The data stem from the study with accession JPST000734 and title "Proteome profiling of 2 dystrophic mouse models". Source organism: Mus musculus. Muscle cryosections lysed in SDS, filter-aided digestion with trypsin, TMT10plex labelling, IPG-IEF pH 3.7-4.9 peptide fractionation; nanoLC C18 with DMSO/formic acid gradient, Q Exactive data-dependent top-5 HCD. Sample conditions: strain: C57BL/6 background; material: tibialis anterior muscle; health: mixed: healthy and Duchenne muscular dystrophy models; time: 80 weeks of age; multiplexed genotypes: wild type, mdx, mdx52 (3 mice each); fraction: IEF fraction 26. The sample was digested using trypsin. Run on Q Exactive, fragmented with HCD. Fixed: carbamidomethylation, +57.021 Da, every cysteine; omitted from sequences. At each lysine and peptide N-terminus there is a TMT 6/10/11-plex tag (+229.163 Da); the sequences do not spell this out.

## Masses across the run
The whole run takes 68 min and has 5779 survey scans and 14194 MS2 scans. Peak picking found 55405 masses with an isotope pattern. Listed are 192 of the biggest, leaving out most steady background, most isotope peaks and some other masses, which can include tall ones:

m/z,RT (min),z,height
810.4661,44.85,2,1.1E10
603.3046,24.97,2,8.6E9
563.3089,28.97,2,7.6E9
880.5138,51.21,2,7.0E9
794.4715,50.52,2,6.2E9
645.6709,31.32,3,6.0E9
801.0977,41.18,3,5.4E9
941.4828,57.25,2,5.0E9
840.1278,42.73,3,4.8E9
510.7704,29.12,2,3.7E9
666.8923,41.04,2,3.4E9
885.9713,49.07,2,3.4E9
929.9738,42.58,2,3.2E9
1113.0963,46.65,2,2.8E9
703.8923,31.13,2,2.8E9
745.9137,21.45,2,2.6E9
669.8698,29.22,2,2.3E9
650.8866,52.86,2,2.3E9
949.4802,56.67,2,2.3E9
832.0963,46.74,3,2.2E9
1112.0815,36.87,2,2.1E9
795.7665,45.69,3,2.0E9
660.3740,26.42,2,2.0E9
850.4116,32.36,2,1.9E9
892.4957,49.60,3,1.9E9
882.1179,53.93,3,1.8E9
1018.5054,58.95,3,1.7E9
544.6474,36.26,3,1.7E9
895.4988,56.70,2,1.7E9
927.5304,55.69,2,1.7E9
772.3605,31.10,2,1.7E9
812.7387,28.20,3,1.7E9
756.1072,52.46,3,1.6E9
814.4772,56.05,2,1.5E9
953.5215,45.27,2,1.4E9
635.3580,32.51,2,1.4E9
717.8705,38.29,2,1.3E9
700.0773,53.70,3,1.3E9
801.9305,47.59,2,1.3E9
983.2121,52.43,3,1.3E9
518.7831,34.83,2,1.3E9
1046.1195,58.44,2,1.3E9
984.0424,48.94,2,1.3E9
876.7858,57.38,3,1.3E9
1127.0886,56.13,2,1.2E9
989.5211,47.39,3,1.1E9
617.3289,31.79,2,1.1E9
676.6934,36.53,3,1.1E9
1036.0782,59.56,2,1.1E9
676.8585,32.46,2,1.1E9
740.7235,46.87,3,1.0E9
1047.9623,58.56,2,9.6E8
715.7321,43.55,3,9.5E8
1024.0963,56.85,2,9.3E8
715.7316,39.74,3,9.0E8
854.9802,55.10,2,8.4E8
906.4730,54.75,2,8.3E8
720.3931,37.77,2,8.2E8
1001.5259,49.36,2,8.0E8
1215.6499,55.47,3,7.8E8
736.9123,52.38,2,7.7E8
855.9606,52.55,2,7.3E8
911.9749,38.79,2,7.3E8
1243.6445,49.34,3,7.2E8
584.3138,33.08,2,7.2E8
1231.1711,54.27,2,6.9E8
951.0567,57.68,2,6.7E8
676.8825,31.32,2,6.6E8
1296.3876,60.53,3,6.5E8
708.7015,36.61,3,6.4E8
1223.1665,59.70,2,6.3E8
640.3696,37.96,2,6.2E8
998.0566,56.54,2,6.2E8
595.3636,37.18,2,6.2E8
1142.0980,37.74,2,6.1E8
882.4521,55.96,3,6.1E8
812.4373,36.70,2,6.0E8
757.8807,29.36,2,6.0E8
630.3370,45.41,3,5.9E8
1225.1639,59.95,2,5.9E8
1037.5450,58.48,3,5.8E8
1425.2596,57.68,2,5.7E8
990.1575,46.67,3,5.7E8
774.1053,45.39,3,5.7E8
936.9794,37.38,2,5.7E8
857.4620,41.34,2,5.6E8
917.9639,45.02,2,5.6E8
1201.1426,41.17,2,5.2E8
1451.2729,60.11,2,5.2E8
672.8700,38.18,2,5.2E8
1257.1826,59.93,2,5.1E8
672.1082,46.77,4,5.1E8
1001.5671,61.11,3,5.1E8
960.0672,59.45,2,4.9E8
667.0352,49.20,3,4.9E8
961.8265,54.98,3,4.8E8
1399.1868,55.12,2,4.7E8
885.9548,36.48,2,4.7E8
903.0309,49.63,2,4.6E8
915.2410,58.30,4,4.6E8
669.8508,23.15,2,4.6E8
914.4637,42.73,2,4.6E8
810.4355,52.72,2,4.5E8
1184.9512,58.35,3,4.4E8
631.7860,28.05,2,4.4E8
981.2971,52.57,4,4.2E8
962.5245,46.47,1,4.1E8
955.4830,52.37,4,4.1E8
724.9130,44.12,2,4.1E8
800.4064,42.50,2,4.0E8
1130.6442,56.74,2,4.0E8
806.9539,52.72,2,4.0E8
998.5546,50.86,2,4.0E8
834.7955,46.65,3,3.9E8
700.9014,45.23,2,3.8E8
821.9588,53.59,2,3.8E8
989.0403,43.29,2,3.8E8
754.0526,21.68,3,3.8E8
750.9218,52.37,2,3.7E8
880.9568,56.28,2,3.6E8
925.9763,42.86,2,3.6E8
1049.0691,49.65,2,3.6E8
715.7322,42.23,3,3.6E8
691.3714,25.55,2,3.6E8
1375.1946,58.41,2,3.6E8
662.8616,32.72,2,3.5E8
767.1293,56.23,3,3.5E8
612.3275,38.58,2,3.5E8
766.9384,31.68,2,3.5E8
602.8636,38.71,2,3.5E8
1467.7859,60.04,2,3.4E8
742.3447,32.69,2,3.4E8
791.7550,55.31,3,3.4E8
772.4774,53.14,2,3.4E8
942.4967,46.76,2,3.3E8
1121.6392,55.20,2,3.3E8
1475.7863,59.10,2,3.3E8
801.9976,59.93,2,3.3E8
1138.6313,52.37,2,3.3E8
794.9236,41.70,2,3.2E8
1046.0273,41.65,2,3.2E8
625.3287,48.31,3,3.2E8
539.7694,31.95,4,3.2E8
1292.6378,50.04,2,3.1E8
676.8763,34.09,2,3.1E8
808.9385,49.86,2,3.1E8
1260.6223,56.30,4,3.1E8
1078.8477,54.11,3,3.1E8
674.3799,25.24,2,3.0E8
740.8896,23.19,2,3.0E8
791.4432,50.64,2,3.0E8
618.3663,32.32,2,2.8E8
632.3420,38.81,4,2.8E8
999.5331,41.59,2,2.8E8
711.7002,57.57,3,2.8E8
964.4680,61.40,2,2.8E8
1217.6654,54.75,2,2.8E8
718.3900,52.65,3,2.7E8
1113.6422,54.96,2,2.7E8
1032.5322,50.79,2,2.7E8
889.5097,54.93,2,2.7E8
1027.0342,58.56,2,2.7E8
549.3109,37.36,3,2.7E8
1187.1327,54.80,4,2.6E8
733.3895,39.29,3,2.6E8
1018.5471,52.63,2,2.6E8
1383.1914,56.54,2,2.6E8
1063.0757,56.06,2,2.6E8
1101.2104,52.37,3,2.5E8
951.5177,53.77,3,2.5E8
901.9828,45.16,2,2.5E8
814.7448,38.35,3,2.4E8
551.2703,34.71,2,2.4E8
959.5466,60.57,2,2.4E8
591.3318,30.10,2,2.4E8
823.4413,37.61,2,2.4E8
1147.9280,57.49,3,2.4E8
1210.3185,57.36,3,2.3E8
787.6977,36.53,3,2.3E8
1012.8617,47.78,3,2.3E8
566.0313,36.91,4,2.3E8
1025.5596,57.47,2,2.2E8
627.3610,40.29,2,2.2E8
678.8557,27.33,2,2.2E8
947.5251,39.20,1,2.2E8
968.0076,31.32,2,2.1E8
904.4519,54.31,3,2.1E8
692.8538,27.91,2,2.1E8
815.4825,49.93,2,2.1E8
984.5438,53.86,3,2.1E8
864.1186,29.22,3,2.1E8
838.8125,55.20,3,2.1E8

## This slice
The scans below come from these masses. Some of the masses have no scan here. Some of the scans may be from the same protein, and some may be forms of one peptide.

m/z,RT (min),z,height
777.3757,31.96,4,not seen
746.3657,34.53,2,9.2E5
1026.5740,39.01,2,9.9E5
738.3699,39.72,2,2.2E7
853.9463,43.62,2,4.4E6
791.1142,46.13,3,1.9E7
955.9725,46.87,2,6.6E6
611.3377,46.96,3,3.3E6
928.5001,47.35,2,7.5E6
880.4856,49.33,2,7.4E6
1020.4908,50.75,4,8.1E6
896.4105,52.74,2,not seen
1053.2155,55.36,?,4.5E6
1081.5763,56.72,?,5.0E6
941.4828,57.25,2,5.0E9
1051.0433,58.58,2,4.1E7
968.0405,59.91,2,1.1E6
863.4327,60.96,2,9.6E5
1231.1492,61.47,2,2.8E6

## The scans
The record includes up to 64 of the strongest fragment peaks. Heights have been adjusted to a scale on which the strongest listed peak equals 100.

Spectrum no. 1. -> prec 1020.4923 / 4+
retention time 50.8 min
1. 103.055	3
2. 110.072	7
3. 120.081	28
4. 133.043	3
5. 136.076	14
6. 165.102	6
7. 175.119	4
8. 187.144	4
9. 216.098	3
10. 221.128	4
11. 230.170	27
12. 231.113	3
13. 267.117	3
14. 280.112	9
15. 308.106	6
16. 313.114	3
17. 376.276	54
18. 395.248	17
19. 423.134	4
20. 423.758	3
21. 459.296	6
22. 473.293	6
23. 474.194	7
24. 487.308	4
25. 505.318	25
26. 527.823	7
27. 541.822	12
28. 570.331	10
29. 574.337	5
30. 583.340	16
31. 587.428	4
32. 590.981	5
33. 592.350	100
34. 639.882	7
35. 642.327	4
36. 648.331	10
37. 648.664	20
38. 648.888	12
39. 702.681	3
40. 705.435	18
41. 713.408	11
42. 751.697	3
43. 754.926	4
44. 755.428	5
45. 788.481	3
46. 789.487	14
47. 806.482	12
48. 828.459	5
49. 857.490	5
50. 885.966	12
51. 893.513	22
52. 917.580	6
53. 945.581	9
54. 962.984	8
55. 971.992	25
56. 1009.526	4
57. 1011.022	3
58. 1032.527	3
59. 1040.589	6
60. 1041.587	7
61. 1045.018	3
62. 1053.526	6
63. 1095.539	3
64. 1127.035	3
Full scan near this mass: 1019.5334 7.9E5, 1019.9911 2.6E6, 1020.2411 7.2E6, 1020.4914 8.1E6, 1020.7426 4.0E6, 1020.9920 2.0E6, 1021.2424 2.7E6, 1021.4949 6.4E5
Annotated peaks: 376.276 is y1 +K, 505.318 is y2 +E, 592.350 is y3 +S, 705.435 is y4 +I, 806.482 is y5 +T, 893.513 is y6 +S, 1040.589 is y7 +F, 587.428 is b1 +K, 789.487 is b3 +SD, 395.248 is b3^2, 423.758 is b4^2 +G, 945.581 is b5 +V, 473.293 is b5^2, 541.822 is b6^2 +H, 648.888 is b8^2 +TI, 713.408 is b9^2 +E, 828.459 is b11^2 +TE, 885.966 is b12^2 +D, 590.981 is b12^3, 971.992 is b14^2 +GD, 648.331 is b14^3, 1053.526 is b15^2 +Y, 702.681 is b15^3, 1127.035 is b16^2 +M(ox), 751.697 is b16^3, 487.308 is y2-H2O, 574.337 is y3-H2O, 583.340 is b7-H2O^2, 639.882 is b8-H2O^2, 754.926 is b10-H2O^2, 962.984 is b14-H2O^2, 1045.018 is b15-NH3^2, 917.580 is a5, 216.098 is internal NT, 280.112 is internal FC-CO, 308.106 is internal FC, 423.134 is internal CFD, 110.072 is H immonium, 120.081 is F immonium, 133.043 is C(cam) immonium, 136.076 is Y immonium, 230.170 is tag ion, 648.664 is b14^3 M+1, 755.428 is b10-H2O^2 M+1, 1041.587 is y7 M+1
Best hit: KSDGVHTIETEDGDYM(ox)FCFDNTFSTISEK via the M+2 peak, 0.98
Protein: Transmembrane emp24 domain-containing protein 5 (Tmed5, Q9CXE7)

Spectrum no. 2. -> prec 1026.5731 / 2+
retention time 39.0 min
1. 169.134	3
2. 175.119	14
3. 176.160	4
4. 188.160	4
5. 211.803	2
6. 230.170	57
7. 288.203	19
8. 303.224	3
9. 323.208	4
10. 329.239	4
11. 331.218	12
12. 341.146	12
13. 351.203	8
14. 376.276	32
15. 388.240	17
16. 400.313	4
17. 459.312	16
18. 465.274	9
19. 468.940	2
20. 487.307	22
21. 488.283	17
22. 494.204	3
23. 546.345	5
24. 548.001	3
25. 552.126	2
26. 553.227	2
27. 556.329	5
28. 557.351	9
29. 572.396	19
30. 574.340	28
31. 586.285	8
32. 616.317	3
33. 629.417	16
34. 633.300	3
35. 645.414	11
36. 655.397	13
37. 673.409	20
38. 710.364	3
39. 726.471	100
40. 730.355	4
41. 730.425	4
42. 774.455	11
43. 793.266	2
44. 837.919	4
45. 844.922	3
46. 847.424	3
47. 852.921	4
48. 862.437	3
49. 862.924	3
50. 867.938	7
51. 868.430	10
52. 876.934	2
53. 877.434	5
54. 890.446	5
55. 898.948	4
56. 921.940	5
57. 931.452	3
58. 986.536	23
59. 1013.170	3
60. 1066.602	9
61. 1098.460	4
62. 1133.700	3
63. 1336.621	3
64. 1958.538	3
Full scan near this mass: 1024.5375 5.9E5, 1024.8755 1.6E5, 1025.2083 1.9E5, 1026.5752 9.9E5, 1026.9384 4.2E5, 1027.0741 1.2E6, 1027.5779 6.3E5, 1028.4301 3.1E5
Annotated peaks: 376.276 is y1 +K, 572.396 is y3 +PV, 629.417 is y4 +G, 726.471 is y5 +P, 1066.602 is y8 +PQD, 331.218 is b1 +T, 388.240 is b2 +G, 487.307 is b3 +V, 574.340 is b4 +S, 673.409 is b5 +V, 774.455 is b6 +T, 986.536 is b8 +PD, 556.329 is b4-H2O, 655.397 is b5-H2O, 303.224 is a1, 459.312 is a3, 546.345 is a4, 645.414 is a5, 341.146 is internal DPQ, 351.203 is internal PGPV, 553.227 is internal PDPQD, 230.170 is tag ion
Best hit: TGVSVTPDPQDPGPVK, 0.99
Protein: Myosin light chain kinase 2, skeletal/cardiac muscle (Mylk2, Q8VCR8)

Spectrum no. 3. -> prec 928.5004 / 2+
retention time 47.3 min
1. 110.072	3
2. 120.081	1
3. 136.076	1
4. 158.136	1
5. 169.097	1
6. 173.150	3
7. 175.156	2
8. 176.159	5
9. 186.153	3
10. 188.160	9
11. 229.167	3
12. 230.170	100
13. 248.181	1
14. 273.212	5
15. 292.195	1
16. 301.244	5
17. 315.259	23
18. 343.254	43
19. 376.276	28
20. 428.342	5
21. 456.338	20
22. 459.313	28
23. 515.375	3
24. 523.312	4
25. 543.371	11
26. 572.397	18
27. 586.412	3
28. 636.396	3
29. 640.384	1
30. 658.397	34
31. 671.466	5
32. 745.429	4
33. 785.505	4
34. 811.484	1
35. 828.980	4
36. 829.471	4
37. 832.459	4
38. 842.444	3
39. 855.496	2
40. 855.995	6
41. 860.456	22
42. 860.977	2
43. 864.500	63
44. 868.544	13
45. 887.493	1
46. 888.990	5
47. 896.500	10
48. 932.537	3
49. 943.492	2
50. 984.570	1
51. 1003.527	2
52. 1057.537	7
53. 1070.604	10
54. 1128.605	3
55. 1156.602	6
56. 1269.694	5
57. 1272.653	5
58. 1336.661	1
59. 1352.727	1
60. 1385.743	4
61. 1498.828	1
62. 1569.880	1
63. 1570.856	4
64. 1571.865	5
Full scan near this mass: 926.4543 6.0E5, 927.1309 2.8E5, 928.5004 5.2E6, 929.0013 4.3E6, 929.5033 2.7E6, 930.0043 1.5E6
Annotated peaks: 376.276 is y1 +K, 523.312 is y2 +M(ox), 636.396 is y3 +L, 343.254 is b1 +L, 456.338 is b2 +L, 543.371 is b3 +S, 658.397 is b4 +D, 745.429 is b5 +S, 860.456 is b6 +D, 459.313 is y2-CH4SO, 572.397 is y3-CH4SO, 671.466 is y4-CH4SO, 785.505 is y5-CH4SO, 932.537 is y6-CH4SO, 1336.661 is y10-CH4SO, 640.384 is b4-H2O, 842.444 is b6-H2O, 943.492 is b7-CH4SO, 1057.537 is b8-CH4SO, 1156.602 is b9-CH4SO, 1269.694 is b10-CH4SO, 315.259 is a1, 428.342 is a2, 515.375 is a3, 832.459 is a6, 896.500 is precursor-CH4SO^2, 230.170 is tag ion
Best hit: LLSDSDM(ox)NVLM(ox)K, 0.99
Protein: Armadillo repeat-containing protein 8 (Armc8, Q9DBR3)

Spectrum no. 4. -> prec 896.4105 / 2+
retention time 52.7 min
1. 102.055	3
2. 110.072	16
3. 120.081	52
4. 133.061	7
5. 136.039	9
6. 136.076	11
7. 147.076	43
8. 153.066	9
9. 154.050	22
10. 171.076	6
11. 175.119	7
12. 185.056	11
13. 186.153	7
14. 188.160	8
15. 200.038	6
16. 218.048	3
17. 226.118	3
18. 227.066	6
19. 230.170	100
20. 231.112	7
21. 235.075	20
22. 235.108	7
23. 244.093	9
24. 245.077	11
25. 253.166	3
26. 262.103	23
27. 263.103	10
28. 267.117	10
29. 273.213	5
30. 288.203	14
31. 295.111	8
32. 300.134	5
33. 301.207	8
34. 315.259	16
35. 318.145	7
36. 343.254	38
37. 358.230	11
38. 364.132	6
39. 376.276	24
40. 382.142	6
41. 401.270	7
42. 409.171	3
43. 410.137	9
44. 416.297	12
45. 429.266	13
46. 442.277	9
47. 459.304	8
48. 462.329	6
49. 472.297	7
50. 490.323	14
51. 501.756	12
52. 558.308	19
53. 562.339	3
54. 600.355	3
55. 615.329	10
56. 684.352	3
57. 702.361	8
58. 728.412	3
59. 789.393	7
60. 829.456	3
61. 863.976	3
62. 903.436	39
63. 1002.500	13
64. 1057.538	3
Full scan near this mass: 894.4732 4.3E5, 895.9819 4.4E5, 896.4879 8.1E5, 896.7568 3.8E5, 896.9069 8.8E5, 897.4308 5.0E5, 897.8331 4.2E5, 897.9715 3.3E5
Annotated peaks: 147.076 is y1 +Q, 262.103 is y2 +D, 409.171 is y3 +F, 301.207 is b1 +A, 358.230 is b2 +G, 429.266 is b3 +A, 558.308 is b4 +E, 615.329 is b5 +G, 702.361 is b6 +S, 789.393 is b7 +S, 903.436 is b8 +N, 1002.500 is b9 +V, 244.093 is y2-H2O, 245.077 is y2-NH3, 684.352 is b6-H2O, 273.213 is a1, 401.270 is a3, 364.132 is internal FSM(ox)-H2O, 382.142 is internal FSM(ox), 410.137 is internal M(ox)FD, 102.055 is E immonium, 120.081 is F immonium, 230.170 is tag ion
Best hit: AGAEGSSNVFSM(ox)FDQ, 0.99
Protein: Myosin regulatory light chain 11 (Myl11, P97457)

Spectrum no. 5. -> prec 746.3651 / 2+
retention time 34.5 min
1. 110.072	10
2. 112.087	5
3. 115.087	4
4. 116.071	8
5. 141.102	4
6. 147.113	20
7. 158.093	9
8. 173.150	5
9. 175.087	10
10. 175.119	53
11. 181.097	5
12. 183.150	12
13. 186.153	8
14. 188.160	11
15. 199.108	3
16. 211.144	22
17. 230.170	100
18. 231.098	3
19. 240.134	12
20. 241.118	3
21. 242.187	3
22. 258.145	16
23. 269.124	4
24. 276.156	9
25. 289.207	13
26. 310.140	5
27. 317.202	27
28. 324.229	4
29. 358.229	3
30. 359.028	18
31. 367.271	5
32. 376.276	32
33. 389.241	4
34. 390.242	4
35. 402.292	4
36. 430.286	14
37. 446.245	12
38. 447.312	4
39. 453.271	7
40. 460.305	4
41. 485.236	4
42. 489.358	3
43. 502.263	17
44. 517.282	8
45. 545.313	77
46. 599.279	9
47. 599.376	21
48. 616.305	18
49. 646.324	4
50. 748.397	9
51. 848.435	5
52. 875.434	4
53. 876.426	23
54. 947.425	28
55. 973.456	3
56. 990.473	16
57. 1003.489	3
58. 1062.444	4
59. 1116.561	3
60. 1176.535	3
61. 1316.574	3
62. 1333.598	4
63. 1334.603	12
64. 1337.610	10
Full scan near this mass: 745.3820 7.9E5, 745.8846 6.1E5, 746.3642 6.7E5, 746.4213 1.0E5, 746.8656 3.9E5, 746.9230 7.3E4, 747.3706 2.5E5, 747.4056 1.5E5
Annotated peaks: 175.119 is y1 +R, 502.263 is y4 +PTE, 616.305 is y5 +N, 947.425 is y7 +W(ox)E, 1062.444 is y8 +D, 317.202 is b1 +S, 430.286 is b2 +L, 545.313 is b3 +D, 876.426 is b5 +W(ox)E, 990.473 is b6 +N, 158.093 is y1-NH3, 485.236 is y4-NH3, 599.279 is y5-NH3, 289.207 is a1, 402.292 is a2, 848.435 is a5, 181.097 is internal PT-H2O, 199.108 is internal PT, 231.098 is internal TE, 112.087 is R-NH3 immonium, 230.170 is tag ion
Best hit: SLDW(ox)ENPTER, 0.65 or another sequence or form, 0.35
Protein: Glycogen debranching enzyme (Agl, F8VPN4), if the peptide is right

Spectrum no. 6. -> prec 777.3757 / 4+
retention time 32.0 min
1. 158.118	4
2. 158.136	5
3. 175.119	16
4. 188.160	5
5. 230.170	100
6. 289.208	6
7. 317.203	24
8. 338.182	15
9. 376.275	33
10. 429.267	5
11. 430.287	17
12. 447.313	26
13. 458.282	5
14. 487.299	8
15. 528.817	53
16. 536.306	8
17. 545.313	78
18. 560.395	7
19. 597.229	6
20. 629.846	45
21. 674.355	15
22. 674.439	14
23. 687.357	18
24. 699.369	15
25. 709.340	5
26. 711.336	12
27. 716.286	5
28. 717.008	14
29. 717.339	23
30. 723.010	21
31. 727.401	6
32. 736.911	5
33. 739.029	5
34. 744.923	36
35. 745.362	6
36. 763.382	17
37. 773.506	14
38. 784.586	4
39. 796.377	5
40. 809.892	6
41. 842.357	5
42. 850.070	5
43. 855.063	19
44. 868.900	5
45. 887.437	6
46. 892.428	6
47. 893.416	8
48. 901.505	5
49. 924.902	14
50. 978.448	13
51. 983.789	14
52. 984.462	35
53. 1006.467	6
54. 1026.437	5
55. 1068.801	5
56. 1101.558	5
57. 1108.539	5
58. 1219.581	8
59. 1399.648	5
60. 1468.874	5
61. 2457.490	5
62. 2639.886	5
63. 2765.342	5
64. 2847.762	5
Annotated peaks: 376.275 is y1 +K, 536.306 is y2 +C, 699.369 is y3 +Y, 528.817 is y4^2 +K, 629.846 is y6^2 +SD, 687.357 is y7^2 +D, 739.029 is y14^3, 317.203 is b1 +S, 430.287 is b2 +L, 545.313 is b3 +D, 763.382 is b4 +W(diox), 892.428 is b5 +E, 1006.467 is b6 +N, 745.362 is b10^2, 924.902 is b13^2 +EDD, 289.208 is a1, 230.170 is tag ion
Best hit: SLDW(diox)ENPTEREDDSDKYCK, 0.90
Protein: Glycogen debranching enzyme (Agl, F8VPN4)

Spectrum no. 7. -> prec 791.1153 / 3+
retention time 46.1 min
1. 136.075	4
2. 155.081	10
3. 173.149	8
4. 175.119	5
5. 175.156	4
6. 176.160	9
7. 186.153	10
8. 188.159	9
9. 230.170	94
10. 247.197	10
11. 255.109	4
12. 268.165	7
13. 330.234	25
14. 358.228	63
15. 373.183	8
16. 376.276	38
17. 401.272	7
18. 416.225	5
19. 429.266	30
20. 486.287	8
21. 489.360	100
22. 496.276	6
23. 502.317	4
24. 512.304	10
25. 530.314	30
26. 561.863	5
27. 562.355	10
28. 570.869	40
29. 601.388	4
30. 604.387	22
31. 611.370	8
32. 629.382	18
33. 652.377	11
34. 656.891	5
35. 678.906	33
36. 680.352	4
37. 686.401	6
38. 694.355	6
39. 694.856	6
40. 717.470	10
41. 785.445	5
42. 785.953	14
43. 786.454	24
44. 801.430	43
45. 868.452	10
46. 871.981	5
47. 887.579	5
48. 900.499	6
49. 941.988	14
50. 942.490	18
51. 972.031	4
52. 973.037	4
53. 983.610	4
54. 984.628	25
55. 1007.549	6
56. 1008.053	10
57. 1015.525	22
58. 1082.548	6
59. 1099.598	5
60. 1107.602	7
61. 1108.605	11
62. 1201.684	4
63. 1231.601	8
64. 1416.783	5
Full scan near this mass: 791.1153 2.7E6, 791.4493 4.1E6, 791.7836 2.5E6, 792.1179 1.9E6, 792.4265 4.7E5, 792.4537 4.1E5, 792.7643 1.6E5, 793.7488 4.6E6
Annotated peaks: 376.276 is y1 +K, 489.360 is y2 +L, 604.387 is y3 +D, 717.470 is y4 +L, 887.579 is y6 +GL, 984.628 is y7 +P, 570.869 is y8^2 +R, 678.906 is y10^2 +TD, 785.953 is y12^2 +VN(deam), 871.981 is y14^2 +GD, 972.031 is y16^2 +TV, 1007.549 is y17^2 +A, 358.228 is b1 +Q, 429.266 is b2 +A, 530.314 is b3 +T, 629.382 is b4 +V, 686.401 is b5 +G, 801.430 is b6 +D, 900.499 is b7 +V, 1015.525 is b8 +N(deam), 1231.601 is b10 +TD, 694.355 is b11^2 +R, 941.988 is b16^2, 561.863 is y8-H2O^2, 562.355 is y8-NH3^2, 512.304 is b3-H2O, 611.370 is b4-H2O, 330.234 is a1, 401.272 is a2, 502.317 is a3, 601.388 is a4, 785.445 is precursor-NH3^3, 155.081 is internal PG, 268.165 is internal PGL, 373.183 is internal TDR, 496.276 is internal PGLLD, 230.170 is tag ion, 694.856 is b11^2 M+1, 786.454 is y12^2 M+1, 942.490 is b16^2 M+1, 1008.053 is y17^2 M+1
Best hit: QATVGDVN(deam)TDRPGLLDLK, 0.99
Protein: Acyl-CoA-binding protein (Dbi, P31786)

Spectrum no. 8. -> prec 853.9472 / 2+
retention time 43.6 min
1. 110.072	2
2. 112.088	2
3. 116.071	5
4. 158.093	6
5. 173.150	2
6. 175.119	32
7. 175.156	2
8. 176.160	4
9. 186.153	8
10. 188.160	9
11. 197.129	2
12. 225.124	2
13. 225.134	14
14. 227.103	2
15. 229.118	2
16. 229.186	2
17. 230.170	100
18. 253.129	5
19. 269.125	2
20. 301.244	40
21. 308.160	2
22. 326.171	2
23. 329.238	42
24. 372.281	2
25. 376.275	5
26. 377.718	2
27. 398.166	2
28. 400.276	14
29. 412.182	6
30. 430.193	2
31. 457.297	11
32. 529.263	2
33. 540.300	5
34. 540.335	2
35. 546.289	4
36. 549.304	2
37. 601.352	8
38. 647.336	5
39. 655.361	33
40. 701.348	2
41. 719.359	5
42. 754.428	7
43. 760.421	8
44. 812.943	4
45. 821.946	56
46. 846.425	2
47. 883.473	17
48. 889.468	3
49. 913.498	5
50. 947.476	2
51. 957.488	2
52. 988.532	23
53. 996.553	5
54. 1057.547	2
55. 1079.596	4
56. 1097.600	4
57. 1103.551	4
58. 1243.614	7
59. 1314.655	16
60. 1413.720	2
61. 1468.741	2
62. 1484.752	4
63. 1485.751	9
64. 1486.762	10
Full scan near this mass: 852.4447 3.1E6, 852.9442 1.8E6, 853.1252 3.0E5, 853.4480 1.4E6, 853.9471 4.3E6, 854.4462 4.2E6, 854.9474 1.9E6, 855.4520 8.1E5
Annotated peaks: 175.119 is y1 +R, 546.289 is y4 +VE(me)E, 647.336 is y5 +T, 760.421 is y6 +L, 889.468 is y7 +E, 988.532 is y8 +V, 1103.551 is y9 +D, 329.238 is b1 +V, 400.276 is b2 +A, 457.297 is b3 +G, 719.359 is b5 +M(ox)D, 947.476 is b7 +VE, 158.093 is y1-NH3, 430.193 is y3-NH3, 529.263 is y4-NH3, 1243.614 is y11-CH4SO, 1314.655 is y12-CH4SO, 540.335 is b4-CH4SO, 655.361 is b5-CH4SO, 701.348 is b5-H2O, 754.428 is b6-CH4SO, 883.473 is b7-CH4SO, 996.553 is b8-CH4SO, 1097.600 is b9-CH4SO, 301.244 is a1, 372.281 is a2, 821.946 is precursor-CH4SO^2, 112.088 is R-NH3 immonium, 230.170 is tag ion
Best hit: VAGM(ox)DVELTVE(me)ER, 0.45 or VAGM(ox)DVELTVEE(me)R, 0.45
Protein: 14-3-3 protein epsilon (Ywhae, P62259)

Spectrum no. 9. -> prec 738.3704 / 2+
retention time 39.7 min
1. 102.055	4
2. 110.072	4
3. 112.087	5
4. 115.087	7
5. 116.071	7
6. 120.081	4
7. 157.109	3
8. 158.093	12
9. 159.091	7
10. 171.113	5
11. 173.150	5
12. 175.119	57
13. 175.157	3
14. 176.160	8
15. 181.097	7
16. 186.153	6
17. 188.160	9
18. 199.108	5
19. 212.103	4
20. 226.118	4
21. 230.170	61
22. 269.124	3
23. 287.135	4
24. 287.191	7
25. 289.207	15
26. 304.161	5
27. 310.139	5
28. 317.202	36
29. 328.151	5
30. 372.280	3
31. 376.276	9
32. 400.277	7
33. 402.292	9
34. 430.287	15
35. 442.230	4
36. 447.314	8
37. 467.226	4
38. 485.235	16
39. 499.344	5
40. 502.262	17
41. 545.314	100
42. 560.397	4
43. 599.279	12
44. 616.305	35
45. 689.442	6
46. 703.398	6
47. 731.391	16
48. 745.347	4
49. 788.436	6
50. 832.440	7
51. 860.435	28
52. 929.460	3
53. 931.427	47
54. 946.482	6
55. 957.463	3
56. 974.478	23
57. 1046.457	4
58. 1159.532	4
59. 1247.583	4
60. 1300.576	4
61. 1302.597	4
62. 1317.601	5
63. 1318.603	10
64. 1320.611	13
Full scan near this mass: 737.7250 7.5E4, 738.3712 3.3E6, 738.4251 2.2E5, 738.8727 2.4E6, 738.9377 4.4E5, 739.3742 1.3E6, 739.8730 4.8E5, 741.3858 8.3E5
Against scan 6, this peptide measures about 1630.75 Da lighter. Recurring here: that scan's b1, b2 and b3.
Annotated peaks: 175.119 is y1 +R, 304.161 is y2 +E, 502.262 is y4 +PT, 616.305 is y5 +N, 745.347 is y6 +E, 931.427 is y7 +W, 1046.457 is y8 +D, 1159.532 is y9 +L, 317.202 is b1 +S, 430.287 is b2 +L, 545.314 is b3 +D, 731.391 is b4 +W, 860.435 is b5 +E, 974.478 is b6 +N, 157.109 is y1-H2O, 158.093 is y1-NH3, 287.135 is y2-NH3, 485.235 is y4-NH3, 599.279 is y5-NH3, 289.207 is a1, 402.292 is a2, 703.398 is a4, 832.440 is a5, 946.482 is a6, 171.113 is internal PT-CO, 181.097 is internal PT-H2O, 199.108 is internal PT, 212.103 is internal NP, 310.139 is internal PTE-H2O, 328.151 is internal PTE, 102.055 is E immonium, 112.087 is R-NH3 immonium, 159.091 is W immonium, 230.170 is tag ion
Best hit: SLDWENPTER, 0.99
Protein: Glycogen debranching enzyme (Agl, F8VPN4)

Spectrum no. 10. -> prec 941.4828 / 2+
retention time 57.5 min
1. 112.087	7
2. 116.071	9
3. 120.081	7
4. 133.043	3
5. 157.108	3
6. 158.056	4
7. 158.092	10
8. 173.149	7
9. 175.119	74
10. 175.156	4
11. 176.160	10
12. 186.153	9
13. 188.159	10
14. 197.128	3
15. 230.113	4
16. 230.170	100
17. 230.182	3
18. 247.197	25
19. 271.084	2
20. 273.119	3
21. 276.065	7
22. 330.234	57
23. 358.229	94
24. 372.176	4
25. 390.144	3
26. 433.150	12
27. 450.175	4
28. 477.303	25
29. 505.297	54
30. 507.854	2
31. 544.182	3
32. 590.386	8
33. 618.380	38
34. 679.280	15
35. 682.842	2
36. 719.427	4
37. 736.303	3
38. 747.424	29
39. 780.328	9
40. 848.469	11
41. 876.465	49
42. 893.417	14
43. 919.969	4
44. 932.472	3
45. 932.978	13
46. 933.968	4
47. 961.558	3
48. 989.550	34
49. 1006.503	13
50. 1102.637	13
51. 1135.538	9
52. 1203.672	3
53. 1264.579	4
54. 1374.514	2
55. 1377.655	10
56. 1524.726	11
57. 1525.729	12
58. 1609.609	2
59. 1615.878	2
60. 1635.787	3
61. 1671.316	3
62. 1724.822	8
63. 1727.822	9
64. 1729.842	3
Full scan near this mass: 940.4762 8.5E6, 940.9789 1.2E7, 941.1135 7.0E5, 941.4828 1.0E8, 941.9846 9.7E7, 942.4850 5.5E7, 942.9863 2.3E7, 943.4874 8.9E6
Annotated peaks: 175.119 is y1 +R, 450.175 is y3 +CD, 679.280 is y5 +TQ, 780.328 is y6 +T, 893.417 is y7 +L, 1006.503 is y8 +L, 1135.538 is y9 +E, 1264.579 is y10 +E, 1377.655 is y11 +L, 1524.726 is y12 +F, 358.229 is b1 +Q, 505.297 is b2 +F, 618.380 is b3 +L, 747.424 is b4 +E, 876.465 is b5 +E, 989.550 is b6 +L, 1102.637 is b7 +L, 1203.672 is b8 +T, 157.108 is y1-H2O, 158.092 is y1-NH3, 273.119 is y2-NH3, 433.150 is y3-NH3, 330.234 is a1, 477.303 is a2, 590.386 is a3, 719.427 is a4, 848.469 is a5, 961.558 is a6, 932.472 is precursor-H2O^2, 932.978 is precursor-NH3^2, 230.113 is internal TQ, 276.065 is internal CD, 372.176 is internal LEE, 390.144 is internal TQC, 112.087 is R-NH3 immonium, 120.081 is F immonium, 133.043 is C(cam) immonium, 230.170 is tag ion, 1525.729 is y12 M+1
Best hit: QFLEELLTTQCDR, 0.99
Protein: Myosin regulatory light chain 11 (Myl11, P97457)

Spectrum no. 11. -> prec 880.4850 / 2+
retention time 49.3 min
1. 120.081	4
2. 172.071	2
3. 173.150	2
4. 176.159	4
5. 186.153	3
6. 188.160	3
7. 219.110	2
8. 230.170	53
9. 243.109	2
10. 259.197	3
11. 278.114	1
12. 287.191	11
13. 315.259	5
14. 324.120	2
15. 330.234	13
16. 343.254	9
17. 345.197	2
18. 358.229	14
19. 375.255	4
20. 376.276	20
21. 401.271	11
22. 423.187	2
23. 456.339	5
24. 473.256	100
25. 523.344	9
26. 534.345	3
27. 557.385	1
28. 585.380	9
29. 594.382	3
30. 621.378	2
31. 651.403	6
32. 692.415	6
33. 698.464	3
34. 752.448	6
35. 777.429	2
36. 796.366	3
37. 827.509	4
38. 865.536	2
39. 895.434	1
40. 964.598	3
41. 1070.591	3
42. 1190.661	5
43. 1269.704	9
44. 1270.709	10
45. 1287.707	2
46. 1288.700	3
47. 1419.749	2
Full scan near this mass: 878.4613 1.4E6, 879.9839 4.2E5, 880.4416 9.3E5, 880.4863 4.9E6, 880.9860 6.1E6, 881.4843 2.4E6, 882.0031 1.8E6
Annotated peaks: 376.276 is y1 +K, 523.344 is y2 +F, 594.382 is y3 +A, 651.403 is y4 +G, 752.448 is y5 +T, 865.536 is y6 +I, 964.598 is y7 +V, 1190.661 is y9 +ED(-h2o), 1287.707 is y10 +P, 287.191 is b1 +G, 358.229 is b2 +A, 473.256 is b3 +D, 796.366 is b6 +PED(-h2o), 895.434 is b7 +V, 1269.704 is y10-H2O, 259.197 is a1, 330.234 is a2, 324.120 is internal PED(-h2o), 423.187 is internal PED(-h2o)V, 120.081 is F immonium, 230.170 is tag ion, 1270.709 is y10-H2O M+1, 1288.700 is y10 M+1
Best hit: GADPED(-h2o)VITGAFK, 0.75 or GADPE(-h2o)DVITGAFK, 0.15
Protein: Myosin regulatory light chain 11 (Myl11, P97457)

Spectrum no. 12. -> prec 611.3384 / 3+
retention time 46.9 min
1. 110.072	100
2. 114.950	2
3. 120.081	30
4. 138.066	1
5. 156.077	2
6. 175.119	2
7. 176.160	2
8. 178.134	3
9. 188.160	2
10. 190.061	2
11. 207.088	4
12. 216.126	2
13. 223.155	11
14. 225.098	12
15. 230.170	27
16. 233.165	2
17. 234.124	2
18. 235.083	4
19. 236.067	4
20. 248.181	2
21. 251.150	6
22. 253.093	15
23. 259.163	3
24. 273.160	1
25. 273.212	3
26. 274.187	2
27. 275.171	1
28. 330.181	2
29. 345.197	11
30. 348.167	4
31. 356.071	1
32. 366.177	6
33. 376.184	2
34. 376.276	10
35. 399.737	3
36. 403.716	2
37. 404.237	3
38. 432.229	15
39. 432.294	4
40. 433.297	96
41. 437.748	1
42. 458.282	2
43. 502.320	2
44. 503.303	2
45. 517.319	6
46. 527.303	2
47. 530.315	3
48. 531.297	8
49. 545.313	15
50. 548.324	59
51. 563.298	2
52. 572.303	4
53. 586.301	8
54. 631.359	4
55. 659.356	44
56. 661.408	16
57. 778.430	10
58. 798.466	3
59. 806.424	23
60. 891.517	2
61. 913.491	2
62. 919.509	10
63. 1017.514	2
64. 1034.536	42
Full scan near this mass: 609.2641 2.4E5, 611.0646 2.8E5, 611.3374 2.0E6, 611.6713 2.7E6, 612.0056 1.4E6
Annotated peaks: 376.276 is y1 +K, 433.297 is y2 +G, 548.324 is y3 +N(deam), 661.408 is y4 +I, 798.466 is y5 +H, 399.737 is y5^2, 913.491 is y6 +D, 345.197 is b1 +D, 432.229 is b2 +S, 545.313 is b3 +I, 659.356 is b4 +N, 806.424 is b5 +F, 919.509 is b6 +L, 1034.536 is b7 +D, 586.301 is b8^2 +H, 530.315 is y3-H2O, 531.297 is y3-NH3, 527.303 is b3-H2O, 1017.514 is b7-NH3, 404.237 is a2, 517.319 is a3, 631.359 is a4, 778.430 is a5, 891.517 is a6, 223.155 is internal HI-CO, 225.098 is internal DH-CO, 251.150 is internal HI, 253.093 is internal DH, 366.177 is internal LDH, 376.184 is internal FLD, 110.072 is H immonium, 120.081 is F immonium, 230.170 is tag ion
Best hit: DSINFLDHIN(deam)GK, 0.99
Protein: Zinc finger matrin-type protein 2 (Zmat2, Q9CPW7)

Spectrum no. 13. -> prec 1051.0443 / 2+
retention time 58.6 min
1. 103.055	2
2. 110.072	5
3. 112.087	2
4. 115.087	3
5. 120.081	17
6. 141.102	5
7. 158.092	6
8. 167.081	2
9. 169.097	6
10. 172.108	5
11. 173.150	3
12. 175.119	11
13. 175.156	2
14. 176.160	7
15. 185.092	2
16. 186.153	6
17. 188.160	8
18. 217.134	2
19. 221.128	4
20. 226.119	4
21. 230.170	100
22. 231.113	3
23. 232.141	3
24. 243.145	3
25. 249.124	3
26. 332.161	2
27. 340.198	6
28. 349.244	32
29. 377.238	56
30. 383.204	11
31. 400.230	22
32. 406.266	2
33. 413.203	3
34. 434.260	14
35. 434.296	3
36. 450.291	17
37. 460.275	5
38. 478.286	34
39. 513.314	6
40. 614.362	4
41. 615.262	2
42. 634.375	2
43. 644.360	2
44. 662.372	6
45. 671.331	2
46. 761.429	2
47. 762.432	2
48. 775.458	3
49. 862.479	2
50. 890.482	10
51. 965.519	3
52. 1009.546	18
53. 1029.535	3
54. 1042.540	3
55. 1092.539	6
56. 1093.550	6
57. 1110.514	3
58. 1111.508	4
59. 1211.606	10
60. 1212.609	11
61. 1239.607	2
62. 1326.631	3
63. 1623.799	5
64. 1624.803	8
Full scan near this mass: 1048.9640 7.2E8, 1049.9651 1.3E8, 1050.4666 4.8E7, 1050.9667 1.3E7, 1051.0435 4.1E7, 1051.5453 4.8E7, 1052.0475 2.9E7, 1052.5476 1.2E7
Annotated peaks: 175.119 is y1 +R, 232.141 is y2 +G, 400.230 is y4 +PA, 513.314 is y5 +L, 614.362 is y6 +T, 761.429 is y7 +F, 862.479 is y8 +T, 1009.546 is y9 +F, 1211.606 is y11 +SD, 1326.631 is y12 +D, 1623.799 is y15 +PSL, 377.238 is b1 +F, 478.286 is b2 +T, 662.372 is b4 +PS, 775.458 is b5 +L, 890.482 is b6 +D, 1092.539 is b8 +SD, 1239.607 is b9 +F, 158.092 is y1-NH3, 383.204 is y4-NH3, 460.275 is b2-H2O, 644.360 is b4-H2O, 349.244 is a1, 450.291 is a2, 634.375 is a4, 1042.540 is precursor-NH3^2, 141.102 is internal PA-CO, 167.081 is internal PS-H2O, 169.097 is internal PA, 185.092 is internal PS, 221.128 is internal FT-CO, 226.119 is internal PAG, 231.113 is internal FT-H2O, 249.124 is internal FT, 413.203 is internal PSLD, 615.262 is internal PSLDSD, 112.087 is R-NH3 immonium, 120.081 is F immonium, 230.170 is tag ion, 1093.550 is b8 M+1, 1212.609 is y11 M+1, 1624.803 is y15 M+1
Best hit: FTPSLDSDFTFTLPAGR, 0.99
Protein: Transmembrane emp24 domain-containing protein 5 (Tmed5, Q9CXE7)

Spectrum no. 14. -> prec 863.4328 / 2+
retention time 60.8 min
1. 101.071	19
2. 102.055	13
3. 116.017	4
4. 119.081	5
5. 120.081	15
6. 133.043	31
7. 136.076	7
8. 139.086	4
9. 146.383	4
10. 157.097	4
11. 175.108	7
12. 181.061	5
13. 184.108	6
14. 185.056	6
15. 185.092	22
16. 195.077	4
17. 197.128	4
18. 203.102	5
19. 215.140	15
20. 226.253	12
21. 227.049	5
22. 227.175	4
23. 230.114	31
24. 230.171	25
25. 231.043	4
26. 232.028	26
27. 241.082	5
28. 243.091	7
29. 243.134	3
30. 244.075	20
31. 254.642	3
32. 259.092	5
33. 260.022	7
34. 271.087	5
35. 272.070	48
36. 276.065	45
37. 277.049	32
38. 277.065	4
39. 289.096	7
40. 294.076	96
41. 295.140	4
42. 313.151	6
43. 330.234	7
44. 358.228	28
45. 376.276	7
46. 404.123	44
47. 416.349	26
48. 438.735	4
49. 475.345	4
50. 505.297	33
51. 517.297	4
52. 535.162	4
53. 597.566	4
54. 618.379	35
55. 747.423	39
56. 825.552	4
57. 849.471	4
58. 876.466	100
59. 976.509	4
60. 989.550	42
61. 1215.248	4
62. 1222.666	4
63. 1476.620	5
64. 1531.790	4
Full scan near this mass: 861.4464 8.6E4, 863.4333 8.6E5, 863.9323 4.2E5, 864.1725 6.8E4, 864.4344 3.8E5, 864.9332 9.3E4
Compared with scan 10, this peptide measures about 156.10 Da lighter. Shared peaks include that scan's b1, b2, b3, b4, b5 and b6. Moved by the same mass: that scan's y3 to 294.076 (y2 here).
Annotated peaks: 294.076 is y2 +CD, 358.228 is b1 +Q, 505.297 is b2 +F, 618.379 is b3 +L, 747.423 is b4 +E, 876.466 is b5 +E, 989.550 is b6 +L, 276.065 is y2-H2O, 404.123 is y3-H2O, 330.234 is a1, 175.108 is internal TT-CO, 185.092 is internal TT-H2O, 197.128 is internal LT-H2O, 203.102 is internal TT, 215.140 is internal LT, 227.175 is internal LL, 230.114 is internal TQ, 241.082 is internal EE-H2O, 243.134 is internal LE, 259.092 is internal EE, 289.096 is internal QC, 101.071 is Q immonium, 102.055 is E immonium, 120.081 is F immonium, 133.043 is C(cam) immonium, 230.171 is tag ion
Best hit: QFLEELLTTQCD, 0.99
Protein: Myosin regulatory light chain 11 (Myl11, P97457)

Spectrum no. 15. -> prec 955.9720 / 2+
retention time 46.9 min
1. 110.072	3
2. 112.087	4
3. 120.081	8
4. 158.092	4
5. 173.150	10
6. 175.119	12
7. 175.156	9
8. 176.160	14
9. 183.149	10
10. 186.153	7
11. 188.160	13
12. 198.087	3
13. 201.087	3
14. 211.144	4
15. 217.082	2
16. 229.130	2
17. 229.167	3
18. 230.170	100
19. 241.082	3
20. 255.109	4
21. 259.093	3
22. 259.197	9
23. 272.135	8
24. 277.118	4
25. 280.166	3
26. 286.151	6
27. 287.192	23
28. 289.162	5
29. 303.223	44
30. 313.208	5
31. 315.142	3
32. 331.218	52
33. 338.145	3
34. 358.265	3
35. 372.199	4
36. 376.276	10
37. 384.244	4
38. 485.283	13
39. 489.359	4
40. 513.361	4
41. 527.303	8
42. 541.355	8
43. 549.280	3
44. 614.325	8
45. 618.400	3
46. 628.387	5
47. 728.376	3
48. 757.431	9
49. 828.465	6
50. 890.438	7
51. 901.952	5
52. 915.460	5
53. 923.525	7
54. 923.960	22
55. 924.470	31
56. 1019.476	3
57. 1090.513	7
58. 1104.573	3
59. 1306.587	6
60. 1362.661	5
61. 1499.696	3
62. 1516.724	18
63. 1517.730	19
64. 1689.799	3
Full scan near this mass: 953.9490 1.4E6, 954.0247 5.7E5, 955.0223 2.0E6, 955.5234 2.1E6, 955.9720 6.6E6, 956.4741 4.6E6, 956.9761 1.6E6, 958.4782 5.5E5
Annotated peaks: 175.119 is y1 +R, 289.162 is y2 +N, 549.280 is y4 +IM(ox), 331.218 is b1 +T, 541.355 is b3 +PL, 628.387 is b4 +S, 757.431 is b5 +E, 828.465 is b6 +A, 1104.573 is b8 +EF, 1362.661 is b10 +EE, 158.092 is y1-NH3, 272.135 is y2-NH3, 372.199 is y3-CH4SO, 485.283 is y4-CH4SO, 614.325 is y5-CH4SO, 890.438 is y7-CH4SO, 1019.476 is y8-CH4SO, 1090.513 is y9-CH4SO, 1306.587 is y11-CH4SO, 1516.724 is y13-CH4SO, 303.223 is a1, 513.361 is a3, 112.087 is R-NH3 immonium, 120.081 is F immonium, 230.170 is tag ion, 1517.730 is y13-CH4SO M+1
Best hit: TPLSEAEFEEIM(ox)NR, 0.99
Protein: Cleavage and polyadenylation specificity factor subunit 6 (Cpsf6, Q6NVF9)

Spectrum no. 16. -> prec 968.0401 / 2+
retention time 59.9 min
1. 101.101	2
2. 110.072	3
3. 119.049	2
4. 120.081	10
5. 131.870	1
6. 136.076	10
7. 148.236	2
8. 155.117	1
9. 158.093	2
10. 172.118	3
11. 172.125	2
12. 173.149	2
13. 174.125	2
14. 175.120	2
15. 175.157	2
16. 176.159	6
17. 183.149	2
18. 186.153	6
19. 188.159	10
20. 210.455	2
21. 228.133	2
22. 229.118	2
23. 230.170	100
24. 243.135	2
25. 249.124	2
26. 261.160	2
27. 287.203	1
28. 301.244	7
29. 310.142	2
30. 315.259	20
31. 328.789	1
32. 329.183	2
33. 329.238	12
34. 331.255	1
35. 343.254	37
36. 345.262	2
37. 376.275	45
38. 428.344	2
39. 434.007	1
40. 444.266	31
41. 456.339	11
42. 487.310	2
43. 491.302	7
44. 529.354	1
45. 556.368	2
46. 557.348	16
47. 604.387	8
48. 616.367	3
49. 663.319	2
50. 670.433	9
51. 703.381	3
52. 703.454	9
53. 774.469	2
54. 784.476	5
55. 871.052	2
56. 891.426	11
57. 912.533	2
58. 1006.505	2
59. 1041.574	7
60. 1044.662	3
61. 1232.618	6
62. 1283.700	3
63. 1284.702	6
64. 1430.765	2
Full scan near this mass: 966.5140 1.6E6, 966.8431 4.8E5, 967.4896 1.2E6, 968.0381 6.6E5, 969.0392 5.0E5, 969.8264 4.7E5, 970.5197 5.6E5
Annotated peaks: 376.275 is y1 +K, 491.302 is y2 +D, 604.387 is y3 +L, 703.454 is y4 +V, 343.254 is b1 +L, 456.339 is b2 +I, 616.367 is b3 +C, 891.426 is b5 +CD, 1232.618 is b8 +ILD, 315.259 is a1, 428.344 is a2, 230.170 is tag ion
Best hit: LICCDILDVLDK, 0.99
Protein: 14-3-3 protein epsilon (Ywhae, P62259)

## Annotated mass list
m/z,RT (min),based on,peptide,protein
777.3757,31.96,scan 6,SLDW(diox)ENPTEREDDSDKYCK,Agl
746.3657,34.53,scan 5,SLDW(ox)ENPTER (uncertain),"Agl, if the peptide is right"
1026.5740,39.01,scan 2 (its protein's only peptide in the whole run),TGVSVTPDPQDPGPVK,Mylk2 (rests on one peptide)
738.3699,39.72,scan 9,SLDWENPTER,Agl
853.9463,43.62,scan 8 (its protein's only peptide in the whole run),VAGM(ox)DVELTVE(me)ER (site uncertain),Ywhae (rests on one peptide)
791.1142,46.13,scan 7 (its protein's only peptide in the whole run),QATVGDVN(deam)TDRPGLLDLK,Dbi (rests on one peptide)
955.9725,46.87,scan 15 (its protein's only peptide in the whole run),TPLSEAEFEEIM(ox)NR,Cpsf6 (rests on one peptide)
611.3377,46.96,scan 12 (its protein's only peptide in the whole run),DSINFLDHIN(deam)GK,Zmat2 (rests on one peptide)
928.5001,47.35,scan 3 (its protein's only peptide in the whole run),LLSDSDM(ox)NVLM(ox)K,Armc8 (rests on one peptide)
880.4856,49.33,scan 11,GADPED(-h2o)VITGAFK (site uncertain),Myl11
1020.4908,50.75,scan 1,KSDGVHTIETEDGDYM(ox)FCFDNTFSTISEK via the M+2 peak,Tmed5
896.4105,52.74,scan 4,AGAEGSSNVFSM(ox)FDQ,Myl11
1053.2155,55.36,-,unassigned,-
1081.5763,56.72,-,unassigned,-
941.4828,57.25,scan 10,QFLEELLTTQCDR,Myl11
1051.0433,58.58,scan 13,FTPSLDSDFTFTLPAGR,Tmed5
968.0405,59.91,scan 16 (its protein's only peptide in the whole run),LICCDILDVLDK,Ywhae (rests on one peptide)
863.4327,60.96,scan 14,QFLEELLTTQCD,Myl11
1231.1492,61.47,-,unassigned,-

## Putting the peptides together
- Scans 1 and 13: 2 peptides of Transmembrane emp24 domain-containing protein 5 (Tmed5, Q9CXE7). These scans cover residues 28-44 and 90-118 of its 229 residues.
- Scans 4, 10, 11 and 14: 4 peptides of Myosin regulatory light chain 11 (Myl11, P97457). These scans cover residues 10-24, 93-105 and 118-130 of its 169 residues.
- Scans 6 and 9: 2 peptides of Glycogen debranching enzyme (Agl, F8VPN4). These scans cover residues 64-82 of its 1532 residues. Scan 5 may belong here too.
- Scans 8 and 16: 2 peptides of 14-3-3 protein epsilon (Ywhae, P62259). These scans cover residues 30-42 and 95-106 of its 255 residues.